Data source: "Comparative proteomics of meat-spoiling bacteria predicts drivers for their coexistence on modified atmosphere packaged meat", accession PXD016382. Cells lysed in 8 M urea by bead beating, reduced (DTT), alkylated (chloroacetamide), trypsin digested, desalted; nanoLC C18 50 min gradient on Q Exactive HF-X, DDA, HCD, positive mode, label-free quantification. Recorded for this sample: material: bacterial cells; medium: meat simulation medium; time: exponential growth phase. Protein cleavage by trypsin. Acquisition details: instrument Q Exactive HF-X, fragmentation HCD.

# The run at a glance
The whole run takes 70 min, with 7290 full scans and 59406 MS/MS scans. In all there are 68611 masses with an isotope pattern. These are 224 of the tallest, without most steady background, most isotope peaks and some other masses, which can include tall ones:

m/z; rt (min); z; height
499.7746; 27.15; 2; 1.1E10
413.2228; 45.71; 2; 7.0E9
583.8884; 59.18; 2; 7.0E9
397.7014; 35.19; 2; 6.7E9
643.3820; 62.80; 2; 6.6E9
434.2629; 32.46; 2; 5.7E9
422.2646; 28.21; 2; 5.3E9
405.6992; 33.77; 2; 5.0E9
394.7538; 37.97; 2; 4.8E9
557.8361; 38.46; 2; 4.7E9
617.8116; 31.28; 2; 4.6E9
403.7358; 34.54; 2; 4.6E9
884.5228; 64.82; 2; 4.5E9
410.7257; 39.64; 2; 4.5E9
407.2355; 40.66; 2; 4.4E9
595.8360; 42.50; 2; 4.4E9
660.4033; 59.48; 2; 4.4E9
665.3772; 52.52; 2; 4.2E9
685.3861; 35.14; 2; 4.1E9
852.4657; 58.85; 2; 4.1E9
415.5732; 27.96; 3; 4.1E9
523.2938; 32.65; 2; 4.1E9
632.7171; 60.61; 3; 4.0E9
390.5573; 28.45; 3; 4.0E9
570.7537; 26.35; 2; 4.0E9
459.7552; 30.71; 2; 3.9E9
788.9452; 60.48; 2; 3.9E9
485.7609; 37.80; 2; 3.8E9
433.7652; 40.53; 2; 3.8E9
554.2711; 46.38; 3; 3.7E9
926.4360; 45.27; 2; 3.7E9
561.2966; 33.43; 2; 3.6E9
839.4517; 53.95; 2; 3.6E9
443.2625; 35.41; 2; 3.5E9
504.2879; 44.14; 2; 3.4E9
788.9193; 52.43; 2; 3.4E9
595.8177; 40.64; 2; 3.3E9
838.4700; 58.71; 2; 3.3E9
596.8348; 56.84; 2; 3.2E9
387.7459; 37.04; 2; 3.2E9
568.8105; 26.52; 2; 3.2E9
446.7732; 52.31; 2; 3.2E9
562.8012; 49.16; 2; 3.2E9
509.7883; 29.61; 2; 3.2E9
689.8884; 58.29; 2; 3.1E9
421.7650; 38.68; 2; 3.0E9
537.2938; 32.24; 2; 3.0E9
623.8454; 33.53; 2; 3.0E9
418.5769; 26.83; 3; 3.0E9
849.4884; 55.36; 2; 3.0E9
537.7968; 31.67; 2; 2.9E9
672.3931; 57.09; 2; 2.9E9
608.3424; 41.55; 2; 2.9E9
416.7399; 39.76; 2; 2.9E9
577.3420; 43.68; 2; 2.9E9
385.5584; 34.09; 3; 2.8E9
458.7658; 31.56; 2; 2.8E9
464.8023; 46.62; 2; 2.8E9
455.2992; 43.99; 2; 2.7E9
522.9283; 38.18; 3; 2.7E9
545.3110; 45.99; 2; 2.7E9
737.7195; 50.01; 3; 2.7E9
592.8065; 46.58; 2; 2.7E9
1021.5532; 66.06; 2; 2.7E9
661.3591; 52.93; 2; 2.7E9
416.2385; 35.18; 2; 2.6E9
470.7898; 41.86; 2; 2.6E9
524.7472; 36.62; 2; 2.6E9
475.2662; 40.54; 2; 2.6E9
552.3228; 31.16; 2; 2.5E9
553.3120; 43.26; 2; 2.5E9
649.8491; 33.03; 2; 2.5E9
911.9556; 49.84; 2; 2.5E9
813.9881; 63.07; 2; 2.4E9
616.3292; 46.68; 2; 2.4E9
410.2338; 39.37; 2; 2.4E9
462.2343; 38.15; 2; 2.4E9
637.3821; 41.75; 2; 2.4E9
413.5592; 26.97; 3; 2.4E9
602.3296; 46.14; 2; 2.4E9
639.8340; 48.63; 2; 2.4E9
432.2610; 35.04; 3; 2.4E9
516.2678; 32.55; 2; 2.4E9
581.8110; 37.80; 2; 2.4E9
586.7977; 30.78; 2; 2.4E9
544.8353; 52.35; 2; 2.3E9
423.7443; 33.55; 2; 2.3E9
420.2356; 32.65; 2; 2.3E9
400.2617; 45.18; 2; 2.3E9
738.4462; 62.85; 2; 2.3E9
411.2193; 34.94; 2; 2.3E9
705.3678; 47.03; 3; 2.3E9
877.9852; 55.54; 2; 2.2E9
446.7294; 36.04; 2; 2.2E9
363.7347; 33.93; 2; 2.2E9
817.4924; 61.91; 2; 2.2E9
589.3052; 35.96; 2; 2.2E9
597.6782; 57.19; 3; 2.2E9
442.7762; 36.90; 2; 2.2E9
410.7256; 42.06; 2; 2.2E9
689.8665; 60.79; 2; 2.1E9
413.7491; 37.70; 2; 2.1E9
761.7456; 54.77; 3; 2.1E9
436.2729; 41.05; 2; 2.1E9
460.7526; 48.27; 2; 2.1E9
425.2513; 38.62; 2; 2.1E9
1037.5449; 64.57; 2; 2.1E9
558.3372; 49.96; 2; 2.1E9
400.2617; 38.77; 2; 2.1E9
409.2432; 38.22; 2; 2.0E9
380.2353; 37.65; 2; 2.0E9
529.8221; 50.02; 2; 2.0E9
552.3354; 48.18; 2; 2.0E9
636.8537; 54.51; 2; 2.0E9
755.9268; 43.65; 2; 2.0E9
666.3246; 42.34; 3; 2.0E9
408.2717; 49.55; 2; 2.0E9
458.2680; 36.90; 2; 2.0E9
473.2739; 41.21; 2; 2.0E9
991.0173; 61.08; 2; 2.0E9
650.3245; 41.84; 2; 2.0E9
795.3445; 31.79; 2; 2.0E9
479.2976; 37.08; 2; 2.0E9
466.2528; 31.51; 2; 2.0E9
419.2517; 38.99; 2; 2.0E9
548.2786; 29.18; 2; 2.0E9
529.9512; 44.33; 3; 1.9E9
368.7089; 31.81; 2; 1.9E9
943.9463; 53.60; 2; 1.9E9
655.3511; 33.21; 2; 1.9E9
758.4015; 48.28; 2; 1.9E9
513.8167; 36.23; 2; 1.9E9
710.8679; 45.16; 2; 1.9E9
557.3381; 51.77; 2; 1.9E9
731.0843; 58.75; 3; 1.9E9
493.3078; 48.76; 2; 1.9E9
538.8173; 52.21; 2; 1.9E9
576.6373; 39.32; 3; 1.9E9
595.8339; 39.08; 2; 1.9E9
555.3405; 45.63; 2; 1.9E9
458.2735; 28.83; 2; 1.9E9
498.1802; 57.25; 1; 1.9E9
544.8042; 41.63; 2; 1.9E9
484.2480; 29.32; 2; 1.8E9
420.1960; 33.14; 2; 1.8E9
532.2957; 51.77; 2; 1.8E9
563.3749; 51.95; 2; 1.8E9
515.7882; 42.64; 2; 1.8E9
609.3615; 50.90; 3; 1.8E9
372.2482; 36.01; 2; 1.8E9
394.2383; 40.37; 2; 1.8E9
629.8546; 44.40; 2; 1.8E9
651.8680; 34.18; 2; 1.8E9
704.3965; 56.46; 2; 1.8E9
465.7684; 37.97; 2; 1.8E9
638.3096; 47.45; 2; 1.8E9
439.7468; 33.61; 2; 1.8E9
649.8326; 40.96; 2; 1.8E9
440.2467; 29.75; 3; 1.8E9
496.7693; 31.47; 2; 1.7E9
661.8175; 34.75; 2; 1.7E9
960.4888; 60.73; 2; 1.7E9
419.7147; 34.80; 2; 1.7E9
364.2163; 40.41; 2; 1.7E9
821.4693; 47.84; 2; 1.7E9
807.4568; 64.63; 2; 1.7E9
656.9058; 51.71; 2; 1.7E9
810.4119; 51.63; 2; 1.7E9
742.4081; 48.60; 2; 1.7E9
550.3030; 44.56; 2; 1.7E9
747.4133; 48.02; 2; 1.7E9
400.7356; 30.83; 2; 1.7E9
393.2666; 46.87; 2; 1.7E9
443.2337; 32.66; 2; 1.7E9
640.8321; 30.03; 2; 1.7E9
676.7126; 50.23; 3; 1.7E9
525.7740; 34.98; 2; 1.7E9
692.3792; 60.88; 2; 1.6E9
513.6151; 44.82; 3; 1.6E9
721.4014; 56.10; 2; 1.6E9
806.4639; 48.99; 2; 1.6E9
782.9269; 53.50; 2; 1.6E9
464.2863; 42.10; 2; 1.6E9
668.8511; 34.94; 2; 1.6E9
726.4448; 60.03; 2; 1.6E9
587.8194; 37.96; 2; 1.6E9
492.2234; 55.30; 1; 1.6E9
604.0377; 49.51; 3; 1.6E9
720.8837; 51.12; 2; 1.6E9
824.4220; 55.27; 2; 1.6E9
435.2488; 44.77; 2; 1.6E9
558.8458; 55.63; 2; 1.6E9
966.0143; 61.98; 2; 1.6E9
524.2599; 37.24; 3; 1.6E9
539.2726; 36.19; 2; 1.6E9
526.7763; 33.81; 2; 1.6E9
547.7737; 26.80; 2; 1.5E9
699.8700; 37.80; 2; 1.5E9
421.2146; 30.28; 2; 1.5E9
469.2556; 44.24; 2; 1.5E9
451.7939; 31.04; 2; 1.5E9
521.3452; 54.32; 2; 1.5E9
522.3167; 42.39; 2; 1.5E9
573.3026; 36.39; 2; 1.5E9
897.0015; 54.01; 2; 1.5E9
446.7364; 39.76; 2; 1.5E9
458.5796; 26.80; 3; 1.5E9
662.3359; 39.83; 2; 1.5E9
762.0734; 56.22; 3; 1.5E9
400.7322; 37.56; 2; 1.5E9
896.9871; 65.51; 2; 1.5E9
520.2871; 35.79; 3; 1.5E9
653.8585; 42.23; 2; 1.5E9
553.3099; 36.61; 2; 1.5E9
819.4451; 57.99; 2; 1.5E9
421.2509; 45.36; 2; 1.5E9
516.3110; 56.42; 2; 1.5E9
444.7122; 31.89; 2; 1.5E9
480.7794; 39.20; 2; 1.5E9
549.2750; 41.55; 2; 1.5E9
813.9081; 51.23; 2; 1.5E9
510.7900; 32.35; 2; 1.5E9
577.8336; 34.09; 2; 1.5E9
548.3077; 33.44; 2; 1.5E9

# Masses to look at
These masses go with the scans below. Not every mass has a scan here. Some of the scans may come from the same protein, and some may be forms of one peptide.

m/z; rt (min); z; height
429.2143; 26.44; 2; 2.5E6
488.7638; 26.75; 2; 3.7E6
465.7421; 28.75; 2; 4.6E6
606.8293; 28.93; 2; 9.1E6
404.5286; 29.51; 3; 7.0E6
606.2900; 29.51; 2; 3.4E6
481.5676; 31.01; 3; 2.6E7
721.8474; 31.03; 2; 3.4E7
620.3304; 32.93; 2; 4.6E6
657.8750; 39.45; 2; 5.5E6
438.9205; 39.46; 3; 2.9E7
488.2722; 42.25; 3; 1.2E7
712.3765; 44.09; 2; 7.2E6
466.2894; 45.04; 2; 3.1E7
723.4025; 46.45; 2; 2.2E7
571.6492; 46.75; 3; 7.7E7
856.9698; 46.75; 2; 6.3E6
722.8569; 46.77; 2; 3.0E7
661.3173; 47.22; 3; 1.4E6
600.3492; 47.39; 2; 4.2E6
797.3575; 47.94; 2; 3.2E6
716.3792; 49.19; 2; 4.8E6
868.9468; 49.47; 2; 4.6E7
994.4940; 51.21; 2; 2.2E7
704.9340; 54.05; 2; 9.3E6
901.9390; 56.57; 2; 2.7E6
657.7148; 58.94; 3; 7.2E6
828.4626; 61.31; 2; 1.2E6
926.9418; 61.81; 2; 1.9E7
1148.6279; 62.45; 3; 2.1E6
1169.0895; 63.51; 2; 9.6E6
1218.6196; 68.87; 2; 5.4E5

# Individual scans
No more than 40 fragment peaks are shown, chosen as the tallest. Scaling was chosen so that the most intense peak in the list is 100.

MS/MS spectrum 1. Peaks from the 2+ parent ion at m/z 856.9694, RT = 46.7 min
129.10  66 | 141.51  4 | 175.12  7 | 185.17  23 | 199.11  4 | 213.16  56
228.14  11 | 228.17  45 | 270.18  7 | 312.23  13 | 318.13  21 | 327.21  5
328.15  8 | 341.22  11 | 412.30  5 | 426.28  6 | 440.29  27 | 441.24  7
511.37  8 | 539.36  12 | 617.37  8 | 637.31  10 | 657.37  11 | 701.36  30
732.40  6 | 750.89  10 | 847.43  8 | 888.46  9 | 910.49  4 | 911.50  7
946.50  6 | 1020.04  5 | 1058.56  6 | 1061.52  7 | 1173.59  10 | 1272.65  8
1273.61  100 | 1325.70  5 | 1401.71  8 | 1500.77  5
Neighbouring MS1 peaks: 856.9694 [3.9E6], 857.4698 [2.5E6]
Best hit: VIVKPDDVDDLESIR [high, 99%]
Explained peaks:
175.12  y1
185.17  a2
213.16  b2
228.17  internal VK
312.23  b3
617.37  y5
637.31  y11 2+
701.36  y12 2+
732.40  y6
750.89  y13 2+
847.43  y7
946.50  y8
1061.52  y9
1273.61  y11
1401.71  y12
1500.77  y13

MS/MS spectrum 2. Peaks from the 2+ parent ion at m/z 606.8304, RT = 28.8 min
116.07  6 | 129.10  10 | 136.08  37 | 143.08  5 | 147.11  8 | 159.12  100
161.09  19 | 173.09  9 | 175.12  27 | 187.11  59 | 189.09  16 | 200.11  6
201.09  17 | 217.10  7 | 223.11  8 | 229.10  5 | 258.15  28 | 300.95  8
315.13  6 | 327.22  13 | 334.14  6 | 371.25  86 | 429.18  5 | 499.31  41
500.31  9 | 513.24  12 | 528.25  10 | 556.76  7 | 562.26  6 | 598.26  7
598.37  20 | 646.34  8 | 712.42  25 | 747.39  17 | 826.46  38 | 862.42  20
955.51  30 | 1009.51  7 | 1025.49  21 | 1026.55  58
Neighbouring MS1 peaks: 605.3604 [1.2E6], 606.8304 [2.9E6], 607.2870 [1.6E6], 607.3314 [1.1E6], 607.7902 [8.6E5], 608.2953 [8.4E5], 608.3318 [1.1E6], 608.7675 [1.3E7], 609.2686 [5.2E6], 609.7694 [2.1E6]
Best hit: SVAENNVQPVR [high, 99%]
Explained peaks:
159.12  a2
173.09  internal AE-CO
175.12  y1
187.11  b2
201.09  internal AE
229.10  internal NN
258.15  b3
315.13  internal AEN
371.25  y3
429.18  internal AENN
499.31  y4
598.37  y5
712.42  y6
826.46  y7
955.51  y8
1009.51  y9-NH3
1026.55  y9
Probable co-eluting peptide: TSYDTFSHQK (2+, m/z 607.29): y1 147.11, b2 189.09, y5 646.34, y6 747.39, y7 862.42, y8 1025.49

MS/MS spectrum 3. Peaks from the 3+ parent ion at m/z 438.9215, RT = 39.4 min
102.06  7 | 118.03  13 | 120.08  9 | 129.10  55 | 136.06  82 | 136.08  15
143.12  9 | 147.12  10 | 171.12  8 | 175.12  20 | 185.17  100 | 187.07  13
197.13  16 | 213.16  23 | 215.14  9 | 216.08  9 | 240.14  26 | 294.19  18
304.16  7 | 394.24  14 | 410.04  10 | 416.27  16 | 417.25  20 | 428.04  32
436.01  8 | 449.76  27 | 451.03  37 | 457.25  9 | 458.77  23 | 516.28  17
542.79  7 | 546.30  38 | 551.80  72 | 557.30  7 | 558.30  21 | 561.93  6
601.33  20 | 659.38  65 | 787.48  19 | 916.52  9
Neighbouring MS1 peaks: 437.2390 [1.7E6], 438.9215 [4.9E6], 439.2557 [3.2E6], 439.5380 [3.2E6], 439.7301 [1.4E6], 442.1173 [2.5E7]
Best hit: LVADEKLELER [high, 99%]
Explained peaks:
102.06  imm. E
143.12  internal VA-CO
171.12  internal VA
175.12  y1
185.17  a2
187.07  internal AD
213.16  b2
304.16  y2
394.24  y6 2+
417.25  y3
449.76  y7-H2O 2+
458.77  y7 2+
516.28  y8 2+
542.79  y9-H2O 2+
546.30  y4
551.80  y9 2+
601.33  y10 2+
659.38  y5
787.48  y6
916.52  y7

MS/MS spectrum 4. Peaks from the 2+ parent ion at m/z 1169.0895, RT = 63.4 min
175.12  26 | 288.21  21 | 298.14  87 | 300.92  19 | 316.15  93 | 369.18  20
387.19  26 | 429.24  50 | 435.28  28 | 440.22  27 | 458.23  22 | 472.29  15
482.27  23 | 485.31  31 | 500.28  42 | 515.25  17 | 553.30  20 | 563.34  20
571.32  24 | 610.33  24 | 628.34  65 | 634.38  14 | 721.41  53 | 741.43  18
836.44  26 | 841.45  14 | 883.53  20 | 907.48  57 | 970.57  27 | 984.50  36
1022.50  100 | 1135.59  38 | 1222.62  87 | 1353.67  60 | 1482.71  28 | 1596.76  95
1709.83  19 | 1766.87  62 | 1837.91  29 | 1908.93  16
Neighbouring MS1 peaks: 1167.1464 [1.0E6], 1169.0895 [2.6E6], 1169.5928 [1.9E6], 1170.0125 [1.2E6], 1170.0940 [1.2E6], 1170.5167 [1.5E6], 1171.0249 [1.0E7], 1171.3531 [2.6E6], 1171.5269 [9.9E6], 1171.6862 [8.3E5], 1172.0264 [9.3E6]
Best hit: DSIIAAGINEMSIDADSAQFLR [high, 99%]
Explained peaks:
175.12  y1
288.21  y2
298.14  b3-H2O
316.15  b3
387.19  internal SIDA
429.24  b4
435.28  y3
472.29  a5
482.27  b5-H2O
500.28  b5
553.30  b6-H2O
563.34  y4
571.32  b6
610.33  b7-H2O
628.34  b7
634.38  y5
721.41  y6
741.43  b8
836.44  y7
907.48  y8
1022.50  y9
1135.59  y10
1222.62  y11
1353.67  y12
1482.71  y13
1596.76  y14
1709.83  y15
1766.87  y16
1837.91  y17
1908.93  y18

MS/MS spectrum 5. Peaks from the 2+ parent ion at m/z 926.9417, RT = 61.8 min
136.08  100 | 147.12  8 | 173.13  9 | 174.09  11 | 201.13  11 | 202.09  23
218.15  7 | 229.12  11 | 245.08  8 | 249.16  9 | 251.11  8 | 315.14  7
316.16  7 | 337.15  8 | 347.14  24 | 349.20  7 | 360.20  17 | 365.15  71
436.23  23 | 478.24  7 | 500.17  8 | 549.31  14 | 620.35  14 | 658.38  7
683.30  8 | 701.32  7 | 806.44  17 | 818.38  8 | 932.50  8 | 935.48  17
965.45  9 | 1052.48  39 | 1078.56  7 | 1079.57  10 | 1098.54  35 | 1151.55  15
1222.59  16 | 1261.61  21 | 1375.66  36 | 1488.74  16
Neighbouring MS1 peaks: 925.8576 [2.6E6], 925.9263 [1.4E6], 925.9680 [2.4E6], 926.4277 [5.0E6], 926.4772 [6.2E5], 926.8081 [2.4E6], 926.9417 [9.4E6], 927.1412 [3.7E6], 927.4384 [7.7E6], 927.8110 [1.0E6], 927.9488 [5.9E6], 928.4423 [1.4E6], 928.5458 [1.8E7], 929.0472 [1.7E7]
Best hit: NSYINYYEWALSMAK [high, 99%]
Explained peaks:
136.08  imm. Y
147.12  y1
174.09  a2
201.13  y2-NH3
202.09  b2
218.15  y2
251.11  internal SY
337.15  a3
347.14  b3-H2O
349.20  y3
365.15  b3
436.23  y4
478.24  b4
549.31  y5
620.35  y6
806.44  y7
935.48  y8
1098.54  y9
1261.61  y10
1375.66  y11
1488.74  y12

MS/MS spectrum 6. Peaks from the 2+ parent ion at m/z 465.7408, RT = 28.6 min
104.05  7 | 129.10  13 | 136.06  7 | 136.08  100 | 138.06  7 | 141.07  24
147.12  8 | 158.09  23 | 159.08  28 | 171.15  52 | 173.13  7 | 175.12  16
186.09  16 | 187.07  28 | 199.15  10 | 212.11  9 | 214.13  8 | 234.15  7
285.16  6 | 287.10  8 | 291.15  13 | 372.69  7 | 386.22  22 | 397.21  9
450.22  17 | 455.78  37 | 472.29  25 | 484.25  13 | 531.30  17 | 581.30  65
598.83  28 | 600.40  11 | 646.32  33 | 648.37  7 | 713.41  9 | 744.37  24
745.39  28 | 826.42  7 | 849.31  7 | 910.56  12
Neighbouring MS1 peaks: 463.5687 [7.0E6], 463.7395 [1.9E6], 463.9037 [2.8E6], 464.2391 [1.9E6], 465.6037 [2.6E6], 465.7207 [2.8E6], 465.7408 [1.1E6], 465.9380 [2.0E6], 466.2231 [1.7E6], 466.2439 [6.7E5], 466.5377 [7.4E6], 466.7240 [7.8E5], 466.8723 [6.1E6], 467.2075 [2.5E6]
Best hit: NAVDGEGIR [high, 99%]
Explained peaks:
158.09  a2
175.12  y1
186.09  b2
285.16  b3
531.30  y5
646.32  y6
745.39  y7

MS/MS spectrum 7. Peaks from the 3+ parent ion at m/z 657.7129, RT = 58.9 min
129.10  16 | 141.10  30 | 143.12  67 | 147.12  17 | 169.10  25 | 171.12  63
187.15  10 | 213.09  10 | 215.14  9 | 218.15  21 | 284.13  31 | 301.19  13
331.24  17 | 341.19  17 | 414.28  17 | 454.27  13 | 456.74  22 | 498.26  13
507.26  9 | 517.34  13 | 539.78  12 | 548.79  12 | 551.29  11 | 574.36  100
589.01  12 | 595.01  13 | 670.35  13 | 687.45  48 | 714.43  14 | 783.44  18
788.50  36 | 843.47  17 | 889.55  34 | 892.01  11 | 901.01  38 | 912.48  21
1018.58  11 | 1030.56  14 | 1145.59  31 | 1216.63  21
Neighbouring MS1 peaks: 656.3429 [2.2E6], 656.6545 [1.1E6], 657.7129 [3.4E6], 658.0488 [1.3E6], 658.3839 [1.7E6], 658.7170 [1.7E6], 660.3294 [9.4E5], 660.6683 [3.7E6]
Best hit: VAPDKLTDLETTIGSVIAK [high, 99%]
Explained peaks:
129.10  y1-H2O
141.10  internal AP-CO
143.12  a2
147.12  y1
169.10  internal AP
171.12  b2
187.15  internal LT-CO
213.09  internal PD
215.14  internal LT
218.15  y2
284.13  internal APD
331.24  y3
341.19  internal PDK
454.27  internal PDKL
517.34  y5
574.36  y6
670.35  internal PDKLTD
687.45  y7
788.50  y8
843.47  y16-H2O 2+
889.55  y9
892.01  y17-H2O 2+
901.01  y17 2+
1018.58  y10

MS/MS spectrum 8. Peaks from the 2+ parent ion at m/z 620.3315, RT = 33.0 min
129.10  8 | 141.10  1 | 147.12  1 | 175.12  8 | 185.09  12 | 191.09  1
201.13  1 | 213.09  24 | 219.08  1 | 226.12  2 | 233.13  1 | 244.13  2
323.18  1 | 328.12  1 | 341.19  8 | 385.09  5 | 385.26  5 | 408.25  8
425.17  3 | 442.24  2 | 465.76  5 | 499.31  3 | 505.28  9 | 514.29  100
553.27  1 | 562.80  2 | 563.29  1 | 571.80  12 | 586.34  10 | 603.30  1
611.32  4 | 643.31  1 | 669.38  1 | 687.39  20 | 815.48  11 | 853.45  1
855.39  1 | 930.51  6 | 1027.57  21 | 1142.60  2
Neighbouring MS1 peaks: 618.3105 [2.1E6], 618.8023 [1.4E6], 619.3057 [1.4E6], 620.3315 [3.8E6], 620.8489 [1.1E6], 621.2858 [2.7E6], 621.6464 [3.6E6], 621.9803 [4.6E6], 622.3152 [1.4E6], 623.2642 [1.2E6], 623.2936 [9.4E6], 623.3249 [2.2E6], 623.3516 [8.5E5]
Best hit: PDPDKTSNPIR [high, 99%]
Explained peaks:
175.12  y1
185.09  a2
213.09  b2
244.13  internal DK
328.12  internal DPD
341.19  internal PDK
385.26  y3
408.25  y7 2+
425.17  b4
442.24  internal PDKT
465.76  y8 2+
499.31  y4
505.28  y9-H2O 2+
514.29  y9 2+
553.27  b5
562.80  y10-H2O 2+
563.29  y10-NH3 2+
571.80  y10 2+
586.34  y5
611.32  precursor-H2O 2+
643.31  internal PDKTSN
669.38  y6-H2O
687.39  y6
815.48  y7
930.51  y8
1027.57  y9
1142.60  y10

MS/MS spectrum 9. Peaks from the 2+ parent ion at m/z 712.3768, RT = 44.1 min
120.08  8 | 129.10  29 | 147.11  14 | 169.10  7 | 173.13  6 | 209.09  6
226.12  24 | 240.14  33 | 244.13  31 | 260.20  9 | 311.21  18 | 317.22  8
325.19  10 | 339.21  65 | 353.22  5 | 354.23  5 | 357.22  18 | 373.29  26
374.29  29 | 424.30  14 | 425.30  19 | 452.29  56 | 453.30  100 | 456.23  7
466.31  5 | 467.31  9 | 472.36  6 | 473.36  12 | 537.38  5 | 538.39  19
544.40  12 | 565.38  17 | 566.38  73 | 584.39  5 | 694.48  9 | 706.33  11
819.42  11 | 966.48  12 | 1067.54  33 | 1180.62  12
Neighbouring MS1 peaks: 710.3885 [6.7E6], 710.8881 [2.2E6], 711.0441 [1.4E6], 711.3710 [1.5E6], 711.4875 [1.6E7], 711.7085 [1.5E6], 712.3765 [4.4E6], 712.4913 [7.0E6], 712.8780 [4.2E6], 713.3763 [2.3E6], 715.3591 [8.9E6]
Best hit: DKITFIC[+57.0215]NDGLK [high, 99%]
Explained peaks:
120.08  imm. F
129.10  y1-H2O
147.11  y1
226.12  b2-H2O
244.13  b2
260.20  y2
317.22  y3
339.21  b3-H2O
357.22  b3
706.33  y6
819.42  y7
966.48  y8
1067.54  y9
1180.62  y10

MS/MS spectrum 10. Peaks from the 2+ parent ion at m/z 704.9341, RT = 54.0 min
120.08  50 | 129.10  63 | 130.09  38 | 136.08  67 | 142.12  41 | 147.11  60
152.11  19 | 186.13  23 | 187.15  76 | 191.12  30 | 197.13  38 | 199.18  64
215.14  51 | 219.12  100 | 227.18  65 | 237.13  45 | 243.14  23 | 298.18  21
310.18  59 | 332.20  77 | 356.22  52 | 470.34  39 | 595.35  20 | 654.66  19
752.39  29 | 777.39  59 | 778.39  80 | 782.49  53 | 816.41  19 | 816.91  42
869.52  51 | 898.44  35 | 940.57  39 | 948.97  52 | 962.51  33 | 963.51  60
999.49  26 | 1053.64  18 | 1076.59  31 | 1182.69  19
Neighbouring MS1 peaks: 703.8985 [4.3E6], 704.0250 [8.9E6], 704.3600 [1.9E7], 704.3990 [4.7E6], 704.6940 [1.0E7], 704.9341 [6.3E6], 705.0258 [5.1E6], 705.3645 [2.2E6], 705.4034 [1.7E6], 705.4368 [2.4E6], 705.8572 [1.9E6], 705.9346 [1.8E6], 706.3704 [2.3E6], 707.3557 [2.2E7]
Best hit: LLELASPSQPLLK [high, 99%]
Explained peaks:
129.10  y1-H2O
130.09  y1-NH3
147.11  y1
199.18  a2
227.18  b2
356.22  b3
470.34  y4
782.49  y7
869.52  y8
1053.64  y10
1182.69  y11

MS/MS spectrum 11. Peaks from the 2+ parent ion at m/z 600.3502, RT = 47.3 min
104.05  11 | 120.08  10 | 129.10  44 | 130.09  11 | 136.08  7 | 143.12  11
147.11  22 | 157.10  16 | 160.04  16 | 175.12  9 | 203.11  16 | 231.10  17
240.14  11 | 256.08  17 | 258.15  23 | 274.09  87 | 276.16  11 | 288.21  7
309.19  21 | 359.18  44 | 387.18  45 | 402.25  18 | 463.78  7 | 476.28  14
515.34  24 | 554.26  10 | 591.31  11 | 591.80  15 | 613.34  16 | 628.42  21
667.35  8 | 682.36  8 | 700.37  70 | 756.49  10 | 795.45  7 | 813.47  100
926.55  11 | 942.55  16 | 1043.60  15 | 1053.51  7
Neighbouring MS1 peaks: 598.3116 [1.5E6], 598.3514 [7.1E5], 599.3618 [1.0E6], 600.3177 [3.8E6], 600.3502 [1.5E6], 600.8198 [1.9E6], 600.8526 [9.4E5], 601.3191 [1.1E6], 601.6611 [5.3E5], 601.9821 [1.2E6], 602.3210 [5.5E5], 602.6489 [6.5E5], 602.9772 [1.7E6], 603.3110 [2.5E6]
Best hit: GVTEGQLLNIR [high, 99%]
Explained peaks:
129.10  a2
157.10  b2
175.12  y1
240.14  b3-H2O
258.15  b3
288.21  y2
402.25  y3
515.34  y4
554.26  b6-H2O
628.42  y5
667.35  b7-H2O
756.49  y6
942.55  y8
1043.60  y9

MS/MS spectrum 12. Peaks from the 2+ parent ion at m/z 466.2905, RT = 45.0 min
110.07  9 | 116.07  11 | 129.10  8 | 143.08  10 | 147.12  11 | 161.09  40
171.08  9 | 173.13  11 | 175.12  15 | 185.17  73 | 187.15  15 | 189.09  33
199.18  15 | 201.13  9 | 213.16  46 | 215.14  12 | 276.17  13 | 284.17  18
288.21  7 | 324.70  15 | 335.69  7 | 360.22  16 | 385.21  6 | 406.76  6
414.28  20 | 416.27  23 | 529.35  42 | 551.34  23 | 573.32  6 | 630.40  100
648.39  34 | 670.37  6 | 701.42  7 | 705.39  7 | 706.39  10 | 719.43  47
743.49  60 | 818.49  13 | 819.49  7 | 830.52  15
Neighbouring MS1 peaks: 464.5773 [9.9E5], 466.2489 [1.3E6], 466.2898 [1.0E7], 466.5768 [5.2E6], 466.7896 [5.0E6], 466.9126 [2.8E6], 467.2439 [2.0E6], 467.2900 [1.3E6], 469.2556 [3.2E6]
Best hit: TSLTIQLR [high, 99%]
Explained peaks:
161.09  a2
171.08  b2-H2O
173.13  internal SL-CO
175.12  y1
187.15  internal LT-CO
189.09  b2
201.13  internal SL
215.14  internal LT
284.17  b3-H2O
288.21  y2
385.21  b4-H2O
406.76  y7-H2O 2+
416.27  y3
529.35  y4
630.40  y5
743.49  y6
830.52  y7

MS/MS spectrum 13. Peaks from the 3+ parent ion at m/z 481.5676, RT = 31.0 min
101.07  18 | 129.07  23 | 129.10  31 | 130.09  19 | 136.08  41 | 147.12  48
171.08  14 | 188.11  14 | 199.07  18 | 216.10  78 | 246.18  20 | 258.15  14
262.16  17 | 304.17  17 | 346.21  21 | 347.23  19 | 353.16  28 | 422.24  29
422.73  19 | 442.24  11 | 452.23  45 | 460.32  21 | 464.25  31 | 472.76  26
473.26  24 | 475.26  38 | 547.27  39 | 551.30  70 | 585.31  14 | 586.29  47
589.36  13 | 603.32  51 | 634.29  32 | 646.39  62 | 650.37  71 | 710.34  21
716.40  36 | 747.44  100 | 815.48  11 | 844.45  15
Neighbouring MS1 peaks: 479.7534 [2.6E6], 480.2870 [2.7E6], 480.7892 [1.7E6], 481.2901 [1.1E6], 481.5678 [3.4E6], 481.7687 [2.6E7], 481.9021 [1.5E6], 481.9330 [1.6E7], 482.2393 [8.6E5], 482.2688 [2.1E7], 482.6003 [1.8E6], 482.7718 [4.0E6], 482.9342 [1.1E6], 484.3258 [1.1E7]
Best hit: RFNEYVSQDER [fairly high, 90%]
Explained peaks:
136.08  imm. Y
304.17  y2
547.27  b4
634.29  y5
710.34  b5

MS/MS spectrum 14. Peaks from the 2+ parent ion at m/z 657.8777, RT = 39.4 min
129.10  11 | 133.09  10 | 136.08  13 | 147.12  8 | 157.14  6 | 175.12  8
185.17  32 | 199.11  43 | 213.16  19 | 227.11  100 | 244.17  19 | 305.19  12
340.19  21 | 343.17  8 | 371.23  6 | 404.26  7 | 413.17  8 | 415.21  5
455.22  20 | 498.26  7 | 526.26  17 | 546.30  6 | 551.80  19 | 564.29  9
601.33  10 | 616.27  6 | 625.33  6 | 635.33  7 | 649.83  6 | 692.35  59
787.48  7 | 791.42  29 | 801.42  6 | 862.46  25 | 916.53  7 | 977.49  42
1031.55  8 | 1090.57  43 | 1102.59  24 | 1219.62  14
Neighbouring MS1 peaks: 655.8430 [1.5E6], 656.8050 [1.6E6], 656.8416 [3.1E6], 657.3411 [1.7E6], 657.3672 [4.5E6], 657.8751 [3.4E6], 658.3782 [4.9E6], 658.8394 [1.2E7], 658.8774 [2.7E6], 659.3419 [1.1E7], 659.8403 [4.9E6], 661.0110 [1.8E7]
The same neutral mass as scan 3, at another charge and at about the same time. Recurring here: scan 3's b2, y1, y6, y7, y9 2+ and y10 2+.
Best hit: LVADEKLELER [high, 99%]
Explained peaks:
175.12  y1
185.17  a2
213.16  b2
551.80  y9 2+
601.33  y10 2+
787.48  y6
916.53  y7
1031.55  y8
1102.59  y9

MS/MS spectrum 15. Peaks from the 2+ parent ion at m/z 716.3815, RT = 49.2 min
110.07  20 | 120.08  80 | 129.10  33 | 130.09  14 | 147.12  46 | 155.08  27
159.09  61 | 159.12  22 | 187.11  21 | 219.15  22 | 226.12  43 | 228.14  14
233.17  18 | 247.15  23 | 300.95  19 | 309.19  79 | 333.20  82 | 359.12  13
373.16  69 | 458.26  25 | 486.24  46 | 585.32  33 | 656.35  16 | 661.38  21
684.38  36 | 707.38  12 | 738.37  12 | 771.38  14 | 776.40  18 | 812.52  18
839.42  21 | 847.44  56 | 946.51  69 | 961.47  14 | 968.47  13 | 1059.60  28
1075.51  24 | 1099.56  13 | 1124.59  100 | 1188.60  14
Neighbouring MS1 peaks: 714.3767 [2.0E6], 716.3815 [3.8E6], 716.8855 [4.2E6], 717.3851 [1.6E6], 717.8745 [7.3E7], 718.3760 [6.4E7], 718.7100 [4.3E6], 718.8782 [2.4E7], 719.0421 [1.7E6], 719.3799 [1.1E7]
Best hit: PGAM[+15.9949]IVADNTLWK [high, 99%]
Explained peaks:
129.10  y1-H2O
130.09  y1-NH3
147.12  y1
155.08  b2
159.09  imm. W
226.12  b3
333.20  y2
373.16  b4
486.24  b5
585.32  b6
656.35  b7
661.38  y5
684.38  precursor-CH4SO 2+
707.38  b8-CH4SO
771.38  b8
776.40  y6
847.44  y7
946.51  y8
968.47  b10-H2O
1059.60  y9
1099.56  b11

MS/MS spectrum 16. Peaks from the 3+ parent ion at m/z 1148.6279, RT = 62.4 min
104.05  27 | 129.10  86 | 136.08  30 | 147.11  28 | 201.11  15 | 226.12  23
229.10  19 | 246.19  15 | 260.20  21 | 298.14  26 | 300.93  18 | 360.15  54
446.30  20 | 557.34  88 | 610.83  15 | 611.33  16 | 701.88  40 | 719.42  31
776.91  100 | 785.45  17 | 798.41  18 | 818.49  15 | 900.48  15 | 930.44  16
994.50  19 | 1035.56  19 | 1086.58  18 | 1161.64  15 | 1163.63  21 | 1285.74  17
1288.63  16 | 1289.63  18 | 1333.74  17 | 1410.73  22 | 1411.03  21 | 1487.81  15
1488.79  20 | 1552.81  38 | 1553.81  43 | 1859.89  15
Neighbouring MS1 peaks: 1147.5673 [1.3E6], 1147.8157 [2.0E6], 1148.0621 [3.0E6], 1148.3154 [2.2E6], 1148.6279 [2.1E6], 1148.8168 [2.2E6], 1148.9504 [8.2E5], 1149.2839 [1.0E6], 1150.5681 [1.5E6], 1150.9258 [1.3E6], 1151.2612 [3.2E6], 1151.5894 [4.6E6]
Best hit: ILTDIGHEGVQGLSLLGGEPFM[+15.9949]NTQVC[+57.0215]LSLVK isolated at M+2 [fairly high, 90%]
Explained peaks:
104.05  imm. M
129.10  y1-H2O
147.11  y1
246.19  y2
446.30  y4
610.83  b12 2+
611.33  b12 2+ isotope
701.88  b14-H2O 2+
719.42  y6
776.91  y13 2+
818.49  y7
1035.56  b10
1161.64  y10
1163.63  b11
1333.74  b13
1552.81  y13
1553.81  y13 isotope

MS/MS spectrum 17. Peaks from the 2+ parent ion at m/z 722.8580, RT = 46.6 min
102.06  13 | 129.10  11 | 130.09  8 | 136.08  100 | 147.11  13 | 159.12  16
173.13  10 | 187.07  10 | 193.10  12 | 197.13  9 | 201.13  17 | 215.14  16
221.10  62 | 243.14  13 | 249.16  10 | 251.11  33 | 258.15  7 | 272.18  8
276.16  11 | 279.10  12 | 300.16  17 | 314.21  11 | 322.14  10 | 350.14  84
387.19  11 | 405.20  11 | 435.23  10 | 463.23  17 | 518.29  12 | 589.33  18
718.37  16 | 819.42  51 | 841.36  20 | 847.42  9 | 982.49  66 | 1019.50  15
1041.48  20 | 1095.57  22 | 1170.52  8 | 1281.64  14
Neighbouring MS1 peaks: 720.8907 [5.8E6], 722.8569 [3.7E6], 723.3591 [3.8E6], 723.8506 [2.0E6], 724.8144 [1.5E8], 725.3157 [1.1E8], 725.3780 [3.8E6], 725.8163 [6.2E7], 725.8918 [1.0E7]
Best hit: YGELYTEALEEK [high, 99%]
Explained peaks:
102.06  imm. E
129.10  y1-H2O
130.09  y1-NH3
136.08  imm. Y
147.11  y1
187.07  internal GE
193.10  a2
215.14  internal EL-CO
221.10  b2
243.14  internal EL
258.15  y2-H2O
276.16  y2
300.16  internal GEL
322.14  a3
350.14  b3
387.19  y3-H2O
405.20  y3
435.23  a4
463.23  b4
518.29  y4
589.33  y5
718.37  y6
819.42  y7
982.49  y8
1095.57  y9
1281.64  y11

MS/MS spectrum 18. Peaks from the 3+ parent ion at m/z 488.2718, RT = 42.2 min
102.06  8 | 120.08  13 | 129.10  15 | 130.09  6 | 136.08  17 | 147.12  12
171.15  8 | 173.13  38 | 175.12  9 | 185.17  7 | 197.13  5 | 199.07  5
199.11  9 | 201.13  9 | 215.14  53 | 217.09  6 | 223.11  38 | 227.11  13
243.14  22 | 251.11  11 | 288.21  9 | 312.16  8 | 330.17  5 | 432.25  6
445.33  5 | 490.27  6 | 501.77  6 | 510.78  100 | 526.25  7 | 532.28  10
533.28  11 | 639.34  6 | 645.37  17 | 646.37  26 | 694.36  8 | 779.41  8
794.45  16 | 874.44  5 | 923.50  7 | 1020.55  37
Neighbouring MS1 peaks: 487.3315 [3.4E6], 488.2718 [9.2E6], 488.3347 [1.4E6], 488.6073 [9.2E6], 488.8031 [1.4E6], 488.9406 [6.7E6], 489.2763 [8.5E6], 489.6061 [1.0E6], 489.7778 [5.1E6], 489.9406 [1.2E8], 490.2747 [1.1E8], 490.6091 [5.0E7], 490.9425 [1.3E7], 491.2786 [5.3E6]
Best hit: LESIPESFKGVEK [high, 99%]
Explained peaks:
102.06  imm. E
120.08  imm. F
129.10  y1-H2O
130.09  y1-NH3
147.12  y1
173.13  internal SI-CO
199.07  internal ES-H2O
199.11  internal PE-CO
201.13  internal SI
215.14  a2
217.09  internal ES
227.11  internal PE
243.14  b2
312.16  b3-H2O
330.17  b3
432.25  y4
501.77  y9-H2O 2+
510.78  y9 2+
794.45  y7
923.50  y8
1020.55  y9

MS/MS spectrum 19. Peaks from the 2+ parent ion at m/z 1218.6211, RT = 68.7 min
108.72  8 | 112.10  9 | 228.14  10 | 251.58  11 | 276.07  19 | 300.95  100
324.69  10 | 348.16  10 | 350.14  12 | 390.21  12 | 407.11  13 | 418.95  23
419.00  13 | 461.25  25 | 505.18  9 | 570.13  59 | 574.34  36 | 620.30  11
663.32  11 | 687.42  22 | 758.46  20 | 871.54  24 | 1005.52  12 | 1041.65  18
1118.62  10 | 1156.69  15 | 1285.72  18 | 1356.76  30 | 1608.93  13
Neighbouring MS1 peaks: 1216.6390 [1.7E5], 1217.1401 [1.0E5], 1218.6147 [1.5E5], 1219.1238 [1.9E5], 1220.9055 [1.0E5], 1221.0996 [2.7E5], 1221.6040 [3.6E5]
Best hit: YDAIDQM[+15.9949]NLAEDGILAIIANTR [high, 99%]
Explained peaks:
350.14  b3
390.21  y3
461.25  y4
505.18  internal DQM[+15.9949]N
574.34  y5
687.42  y6
758.46  y7
871.54  y8
1041.65  y10
1156.69  y11
1285.72  y12
1356.76  y13

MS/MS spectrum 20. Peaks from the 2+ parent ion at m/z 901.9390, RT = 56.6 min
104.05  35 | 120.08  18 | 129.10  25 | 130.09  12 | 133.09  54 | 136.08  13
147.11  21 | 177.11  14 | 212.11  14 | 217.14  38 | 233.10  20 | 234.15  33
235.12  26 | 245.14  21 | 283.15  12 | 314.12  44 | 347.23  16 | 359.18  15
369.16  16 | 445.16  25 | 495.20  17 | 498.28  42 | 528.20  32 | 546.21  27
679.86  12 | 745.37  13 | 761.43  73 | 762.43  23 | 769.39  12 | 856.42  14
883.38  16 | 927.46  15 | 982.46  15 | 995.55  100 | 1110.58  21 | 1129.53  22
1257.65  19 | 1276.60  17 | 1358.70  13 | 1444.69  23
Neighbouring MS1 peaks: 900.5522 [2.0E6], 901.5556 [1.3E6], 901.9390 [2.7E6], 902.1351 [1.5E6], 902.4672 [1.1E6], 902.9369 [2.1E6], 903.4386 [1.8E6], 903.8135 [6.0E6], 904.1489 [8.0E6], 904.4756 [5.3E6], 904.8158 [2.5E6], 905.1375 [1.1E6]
Best hit: MINPAFFVENQYSDK [high, 99%]
Explained peaks:
104.05  imm. M
120.08  imm. F
129.10  y1-H2O
130.09  y1-NH3
136.08  imm. Y
147.11  y1
217.14  a2
245.14  b2
283.15  internal NPA
359.18  b3
883.38  y7
982.46  y8
1129.53  y9
1276.60  y10
1444.69  y12

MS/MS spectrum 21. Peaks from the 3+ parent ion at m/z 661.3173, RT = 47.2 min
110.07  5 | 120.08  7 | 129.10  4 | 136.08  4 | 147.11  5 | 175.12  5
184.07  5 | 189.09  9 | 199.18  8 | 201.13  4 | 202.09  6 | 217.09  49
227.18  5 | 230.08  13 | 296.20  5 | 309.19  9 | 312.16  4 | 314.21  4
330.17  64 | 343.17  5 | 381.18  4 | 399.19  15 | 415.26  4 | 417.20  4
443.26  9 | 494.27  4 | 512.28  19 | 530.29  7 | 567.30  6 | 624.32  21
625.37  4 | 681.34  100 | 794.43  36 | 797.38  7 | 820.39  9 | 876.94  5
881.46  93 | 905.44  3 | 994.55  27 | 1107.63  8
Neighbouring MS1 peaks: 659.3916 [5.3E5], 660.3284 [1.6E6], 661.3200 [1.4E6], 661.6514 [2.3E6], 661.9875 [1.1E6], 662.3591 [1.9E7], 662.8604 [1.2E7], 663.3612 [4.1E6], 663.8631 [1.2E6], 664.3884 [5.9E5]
Best hit: NDLTFEHTNISDDSFVK [fairly high, 90%]
Explained peaks:
110.07  imm. H
120.08  imm. F
129.10  y1-H2O
147.11  y1
202.09  a2
230.08  b2
343.17  b3
399.19  y7 2+
797.38  y7
820.39  y14 2+
876.94  y15 2+

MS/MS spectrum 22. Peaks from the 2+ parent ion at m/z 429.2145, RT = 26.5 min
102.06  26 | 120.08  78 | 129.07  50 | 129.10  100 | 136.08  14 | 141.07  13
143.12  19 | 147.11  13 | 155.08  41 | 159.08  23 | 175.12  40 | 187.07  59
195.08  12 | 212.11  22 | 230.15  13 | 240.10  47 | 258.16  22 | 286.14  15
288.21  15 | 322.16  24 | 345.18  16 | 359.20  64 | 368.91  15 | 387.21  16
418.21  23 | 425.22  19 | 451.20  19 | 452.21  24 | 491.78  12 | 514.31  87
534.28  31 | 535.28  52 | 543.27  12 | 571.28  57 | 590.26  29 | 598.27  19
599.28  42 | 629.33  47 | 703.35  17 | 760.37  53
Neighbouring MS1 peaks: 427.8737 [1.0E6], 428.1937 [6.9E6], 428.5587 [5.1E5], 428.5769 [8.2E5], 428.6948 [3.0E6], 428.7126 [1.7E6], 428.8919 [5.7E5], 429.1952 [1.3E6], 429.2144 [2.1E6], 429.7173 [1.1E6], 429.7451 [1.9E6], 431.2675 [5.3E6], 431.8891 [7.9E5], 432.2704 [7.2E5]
Best hit: GEVPDPDK isolated at M+1 [fairly high, 90%]
Explained peaks:
102.06  imm. E
129.10  y1-H2O
147.11  y1
159.08  a2
187.07  b2
286.14  b3
359.20  y3
571.28  y5

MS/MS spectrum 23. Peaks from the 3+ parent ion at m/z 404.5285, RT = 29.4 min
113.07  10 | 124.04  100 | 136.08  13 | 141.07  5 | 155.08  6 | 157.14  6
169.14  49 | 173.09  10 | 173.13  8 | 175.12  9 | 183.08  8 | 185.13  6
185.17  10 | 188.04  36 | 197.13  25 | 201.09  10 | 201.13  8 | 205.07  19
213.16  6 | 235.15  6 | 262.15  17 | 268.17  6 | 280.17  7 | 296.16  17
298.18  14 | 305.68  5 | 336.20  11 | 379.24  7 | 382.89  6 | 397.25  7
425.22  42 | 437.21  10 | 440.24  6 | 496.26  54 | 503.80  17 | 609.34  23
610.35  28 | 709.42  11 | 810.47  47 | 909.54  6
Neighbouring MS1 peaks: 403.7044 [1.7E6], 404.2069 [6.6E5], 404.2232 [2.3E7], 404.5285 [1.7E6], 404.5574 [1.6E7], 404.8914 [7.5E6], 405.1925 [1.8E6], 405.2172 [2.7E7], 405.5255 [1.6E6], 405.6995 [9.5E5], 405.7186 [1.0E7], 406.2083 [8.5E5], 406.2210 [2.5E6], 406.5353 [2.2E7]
Best hit: VAC[+57.0215]YYHDVGK [low, 60%]
Explained peaks:
136.08  imm. Y

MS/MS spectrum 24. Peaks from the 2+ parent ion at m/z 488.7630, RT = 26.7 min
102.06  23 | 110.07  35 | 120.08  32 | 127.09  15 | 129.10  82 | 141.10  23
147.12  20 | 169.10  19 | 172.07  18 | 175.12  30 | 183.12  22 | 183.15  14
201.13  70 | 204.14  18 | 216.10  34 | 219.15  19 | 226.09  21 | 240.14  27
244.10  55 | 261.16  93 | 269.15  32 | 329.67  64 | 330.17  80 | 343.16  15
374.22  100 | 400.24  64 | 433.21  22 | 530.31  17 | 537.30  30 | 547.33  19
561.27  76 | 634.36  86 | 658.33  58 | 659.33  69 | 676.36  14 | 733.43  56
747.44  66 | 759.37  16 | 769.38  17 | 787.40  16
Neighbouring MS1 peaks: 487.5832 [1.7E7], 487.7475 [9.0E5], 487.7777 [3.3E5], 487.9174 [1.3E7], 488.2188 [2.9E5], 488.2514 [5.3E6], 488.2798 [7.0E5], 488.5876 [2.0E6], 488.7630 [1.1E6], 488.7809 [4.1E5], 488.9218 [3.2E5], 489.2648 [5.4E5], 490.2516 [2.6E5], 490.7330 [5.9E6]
Best hit: NEVSTATVR [fairly high, 90%]
Explained peaks:
102.06  imm. E
175.12  y1
216.10  a2
226.09  b2-H2O
244.10  b2
547.33  y5
634.36  y6
733.43  y7

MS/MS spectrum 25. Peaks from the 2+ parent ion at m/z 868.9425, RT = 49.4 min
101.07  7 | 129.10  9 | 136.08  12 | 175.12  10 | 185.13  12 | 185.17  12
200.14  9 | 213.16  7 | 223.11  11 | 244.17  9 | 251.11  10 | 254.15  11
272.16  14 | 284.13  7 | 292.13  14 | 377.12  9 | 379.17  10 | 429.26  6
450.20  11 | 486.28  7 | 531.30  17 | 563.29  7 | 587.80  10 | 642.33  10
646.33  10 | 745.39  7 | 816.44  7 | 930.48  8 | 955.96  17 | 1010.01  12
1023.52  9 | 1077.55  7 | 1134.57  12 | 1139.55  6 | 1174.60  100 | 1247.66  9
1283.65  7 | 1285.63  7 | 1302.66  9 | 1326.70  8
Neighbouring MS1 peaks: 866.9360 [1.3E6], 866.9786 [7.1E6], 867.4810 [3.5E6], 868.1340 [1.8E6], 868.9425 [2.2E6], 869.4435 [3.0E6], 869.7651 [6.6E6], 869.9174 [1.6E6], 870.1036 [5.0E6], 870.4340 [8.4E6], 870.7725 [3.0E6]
Relative to scan 6, the neutral mass is about 806.40 Da heavier. The peaks in common include that scan's y1, y5, y6 and y7.
Best hit: IASYQPFNAVDGEGIR [fairly high, 90%]
Explained peaks:
101.07  imm. Q
136.08  imm. Y
175.12  y1
185.13  b2
223.11  internal SY-CO
244.17  a3
251.11  internal SY
254.15  b3-H2O
272.16  b3
292.13  internal YQ
379.17  internal SYQ
450.20  internal ASYQ
531.30  y5
563.29  b5
587.80  y11 2+
646.33  y6
745.39  y7
816.44  y8
930.48  y9
1077.55  y10
1174.60  y11
1285.63  y12-NH3
1302.66  y12

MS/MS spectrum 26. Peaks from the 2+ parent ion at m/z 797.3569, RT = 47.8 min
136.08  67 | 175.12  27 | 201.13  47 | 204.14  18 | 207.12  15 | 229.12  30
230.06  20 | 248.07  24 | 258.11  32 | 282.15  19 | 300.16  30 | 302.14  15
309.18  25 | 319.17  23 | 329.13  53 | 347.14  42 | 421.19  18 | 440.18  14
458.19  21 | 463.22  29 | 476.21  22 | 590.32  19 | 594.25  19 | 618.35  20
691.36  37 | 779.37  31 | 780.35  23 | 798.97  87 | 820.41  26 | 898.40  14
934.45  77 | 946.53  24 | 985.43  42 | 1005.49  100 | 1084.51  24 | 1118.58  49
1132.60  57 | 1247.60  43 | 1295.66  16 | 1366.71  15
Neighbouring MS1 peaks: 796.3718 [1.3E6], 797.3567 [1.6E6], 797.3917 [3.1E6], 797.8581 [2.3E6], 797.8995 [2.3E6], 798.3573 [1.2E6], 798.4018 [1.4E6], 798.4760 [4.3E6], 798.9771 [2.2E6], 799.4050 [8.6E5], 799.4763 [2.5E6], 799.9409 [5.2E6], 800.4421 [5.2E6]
Best hit: C[+57.0215]SVYVSGC[+57.0215]LFNC[+57.0215]K [high, 99%]
Explained peaks:
136.08  imm. Y
230.06  b2-H2O
248.07  b2
329.13  b3-H2O
347.14  b3
421.19  y3
898.40  y7
985.43  y8
1084.51  y9
Probable co-eluting peptide: SSTAELANETC[+57.0215]AAIR (2+, m/z 797.39): y1 175.12, b5 476.21, y5 590.32, y6 691.36, y7 820.41, y8 934.45, y9 1005.49, y10 1118.58

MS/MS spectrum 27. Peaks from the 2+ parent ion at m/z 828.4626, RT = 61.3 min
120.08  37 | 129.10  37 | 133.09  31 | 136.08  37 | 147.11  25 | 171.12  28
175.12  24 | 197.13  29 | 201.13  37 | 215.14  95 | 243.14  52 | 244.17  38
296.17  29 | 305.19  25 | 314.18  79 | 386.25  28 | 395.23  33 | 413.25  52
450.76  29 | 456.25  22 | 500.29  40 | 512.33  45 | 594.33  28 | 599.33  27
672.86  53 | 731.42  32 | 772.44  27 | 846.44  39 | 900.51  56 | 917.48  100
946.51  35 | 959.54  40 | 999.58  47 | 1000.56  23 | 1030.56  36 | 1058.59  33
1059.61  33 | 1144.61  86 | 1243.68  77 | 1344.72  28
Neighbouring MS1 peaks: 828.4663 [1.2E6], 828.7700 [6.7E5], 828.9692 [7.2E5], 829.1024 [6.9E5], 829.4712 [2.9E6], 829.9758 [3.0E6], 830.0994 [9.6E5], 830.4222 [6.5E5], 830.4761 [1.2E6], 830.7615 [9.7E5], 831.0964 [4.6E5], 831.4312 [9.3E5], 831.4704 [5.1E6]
Best hit: EIAVVNIADSVEAAVR [high, 99%]
Explained peaks:
171.12  internal AV
175.12  y1
215.14  a2
243.14  b2
296.17  b3-H2O
314.18  b3
395.23  b4-H2O
413.25  b4
731.42  y7
846.44  y8
917.48  y9
1030.56  y10
1144.61  y11
1243.68  y12
Probable co-eluting peptide: RLELPYQVLSMC[+57.0215]TADLGFTAAK (3+, m/z 828.77): y1 147.11, b4 512.33, y6 594.33, b6 772.44, b7 900.51, b8 999.58

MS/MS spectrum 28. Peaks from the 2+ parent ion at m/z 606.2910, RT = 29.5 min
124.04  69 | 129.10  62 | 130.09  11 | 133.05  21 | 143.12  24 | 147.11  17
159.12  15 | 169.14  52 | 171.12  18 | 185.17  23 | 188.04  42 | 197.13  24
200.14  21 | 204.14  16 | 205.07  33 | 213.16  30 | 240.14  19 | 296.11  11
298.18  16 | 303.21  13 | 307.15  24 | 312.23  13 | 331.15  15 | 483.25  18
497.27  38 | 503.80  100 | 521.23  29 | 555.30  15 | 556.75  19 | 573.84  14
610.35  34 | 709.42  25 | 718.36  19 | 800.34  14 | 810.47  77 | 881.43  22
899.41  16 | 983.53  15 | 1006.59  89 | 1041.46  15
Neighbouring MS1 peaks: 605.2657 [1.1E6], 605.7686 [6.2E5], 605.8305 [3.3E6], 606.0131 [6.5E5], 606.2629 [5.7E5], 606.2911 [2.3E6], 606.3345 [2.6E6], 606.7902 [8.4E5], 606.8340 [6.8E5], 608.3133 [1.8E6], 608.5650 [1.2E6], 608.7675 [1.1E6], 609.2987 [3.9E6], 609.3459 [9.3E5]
Best hit: VAC[+57.0215]YYHDVGK [high, 99%]
Explained peaks:
129.10  y1-H2O
130.09  y1-NH3
133.05  imm. C(cam)
143.12  a2
147.11  y1
171.12  b2
204.14  y2
331.15  b3
521.23  y8 2+
555.30  y5
556.75  y9 2+
718.36  y6
881.43  y7
1041.46  y8
Probable co-eluting peptide: GM[+15.9949]PVTVIGHQR (2+, m/z 605.83): b2 205.07, y4 497.27, y5 610.35, y6 709.42, y7 810.47, y9 1006.59

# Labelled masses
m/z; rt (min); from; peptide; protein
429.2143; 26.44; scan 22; GEVPDPDK isolated at M+1; Methyltransferase (A0A291KD83)
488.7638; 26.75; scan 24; NEVSTATVR; Hydrolase (A0A291KI02)
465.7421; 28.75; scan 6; NAVDGEGIR; nrdG
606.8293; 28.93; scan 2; SVAENNVQPVR; Hydrolase (A0A291KI02)
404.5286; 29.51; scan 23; VAC[+57.0215]YYHDVGK (uncertain); Hydrolase (A0A291KI02), if the peptide is right
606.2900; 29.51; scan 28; VAC[+57.0215]YYHDVGK; Hydrolase (A0A291KI02)
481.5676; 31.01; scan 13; RFNEYVSQDER; Methyltransferase (A0A291KD83)
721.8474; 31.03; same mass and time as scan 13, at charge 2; RFNEYVSQDER; Methyltransferase (A0A291KD83)
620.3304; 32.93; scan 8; PDPDKTSNPIR; Methyltransferase (A0A291KD83)
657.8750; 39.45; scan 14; LVADEKLELER; rny
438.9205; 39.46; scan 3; LVADEKLELER; rny
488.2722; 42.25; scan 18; LESIPESFKGVEK; rny
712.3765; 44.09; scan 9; DKITFIC[+57.0215]NDGLK; Methyltransferase (A0A291KD83)
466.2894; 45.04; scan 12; TSLTIQLR; UPF0266 membrane protein BTBSAS_40053 (A0A2X0QL07)
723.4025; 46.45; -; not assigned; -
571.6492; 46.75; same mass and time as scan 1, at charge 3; VIVKPDDVDDLESIR; rny
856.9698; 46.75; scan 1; VIVKPDDVDDLESIR; rny
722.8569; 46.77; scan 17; YGELYTEALEEK; nrdG
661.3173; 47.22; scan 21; NDLTFEHTNISDDSFVK; Hydrolase (A0A291KI02)
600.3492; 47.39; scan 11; GVTEGQLLNIR; Hydrolase (A0A291KI02)
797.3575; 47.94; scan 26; C[+57.0215]SVYVSGC[+57.0215]LFNC[+57.0215]K; nrdG
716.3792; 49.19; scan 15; PGAM[+15.9949]IVADNTLWK; Methyltransferase (A0A291KD83)
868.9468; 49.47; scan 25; IASYQPFNAVDGEGIR; nrdG
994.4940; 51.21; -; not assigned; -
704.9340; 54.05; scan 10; LLELASPSQPLLK; Hydrolase (A0A291KI02)
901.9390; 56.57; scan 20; MINPAFFVENQYSDK; Hydrolase (A0A291KI02)
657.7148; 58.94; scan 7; VAPDKLTDLETTIGSVIAK; Hydrolase (A0A291KI02)
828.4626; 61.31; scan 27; EIAVVNIADSVEAAVR; Hydrolase (A0A291KI02)
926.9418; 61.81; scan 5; NSYINYYEWALSMAK; Methyltransferase (A0A291KD83)
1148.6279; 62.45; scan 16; ILTDIGHEGVQGLSLLGGEPFM[+15.9949]NTQVC[+57.0215]LSLVK isolated at M+2; nrdG
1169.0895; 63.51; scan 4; DSIIAAGINEMSIDADSAQFLR; Methyltransferase (A0A291KD83)
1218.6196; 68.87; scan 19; YDAIDQM[+15.9949]NLAEDGILAIIANTR; UPF0266 membrane protein BTBSAS_40053 (A0A2X0QL07)

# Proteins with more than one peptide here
- Scans 1, 3, 14 and 18: 3 peptides of Ribonuclease Y (rny, A0A1D2LR56). These scans cover residues 136-146, 448-460 and 472-486 of its 520 residues.
- Scans 2, 7, 10, 11, 20, 21, 24, 27 and 28: 9 peptides of Hydrolase (CNY62_09670, A0A291KI02). These scans cover residues 47-55, 142-158, 162-180, 185-195, 239-249, 487-499, 535-559 and 637-652 of its 712 residues. Scan 23 may belong here too.
- Scans 4, 5, 8, 9, 13, 15 and 22: 7 peptides of Methyltransferase (CNY62_01220, A0A291KD83). These scans cover residues 30-51, 110-121, 143-184 and 188-198 of its 216 residues.
- Scans 6, 16, 17, 25 and 26: 5 peptides of Anaerobic ribonucleoside-triphosphate reductase-activating protein (nrdG, A0A1D2LJR9). These scans cover residues 19-47 and 59-102 of its 183 residues.
- Scans 12 and 19: 2 peptides of UPF0266 membrane protein BTBSAS_40053 (BTBSAS_40053, A0A2X0QL07). These scans cover residues 33-40 and 108-129 of its 151 residues.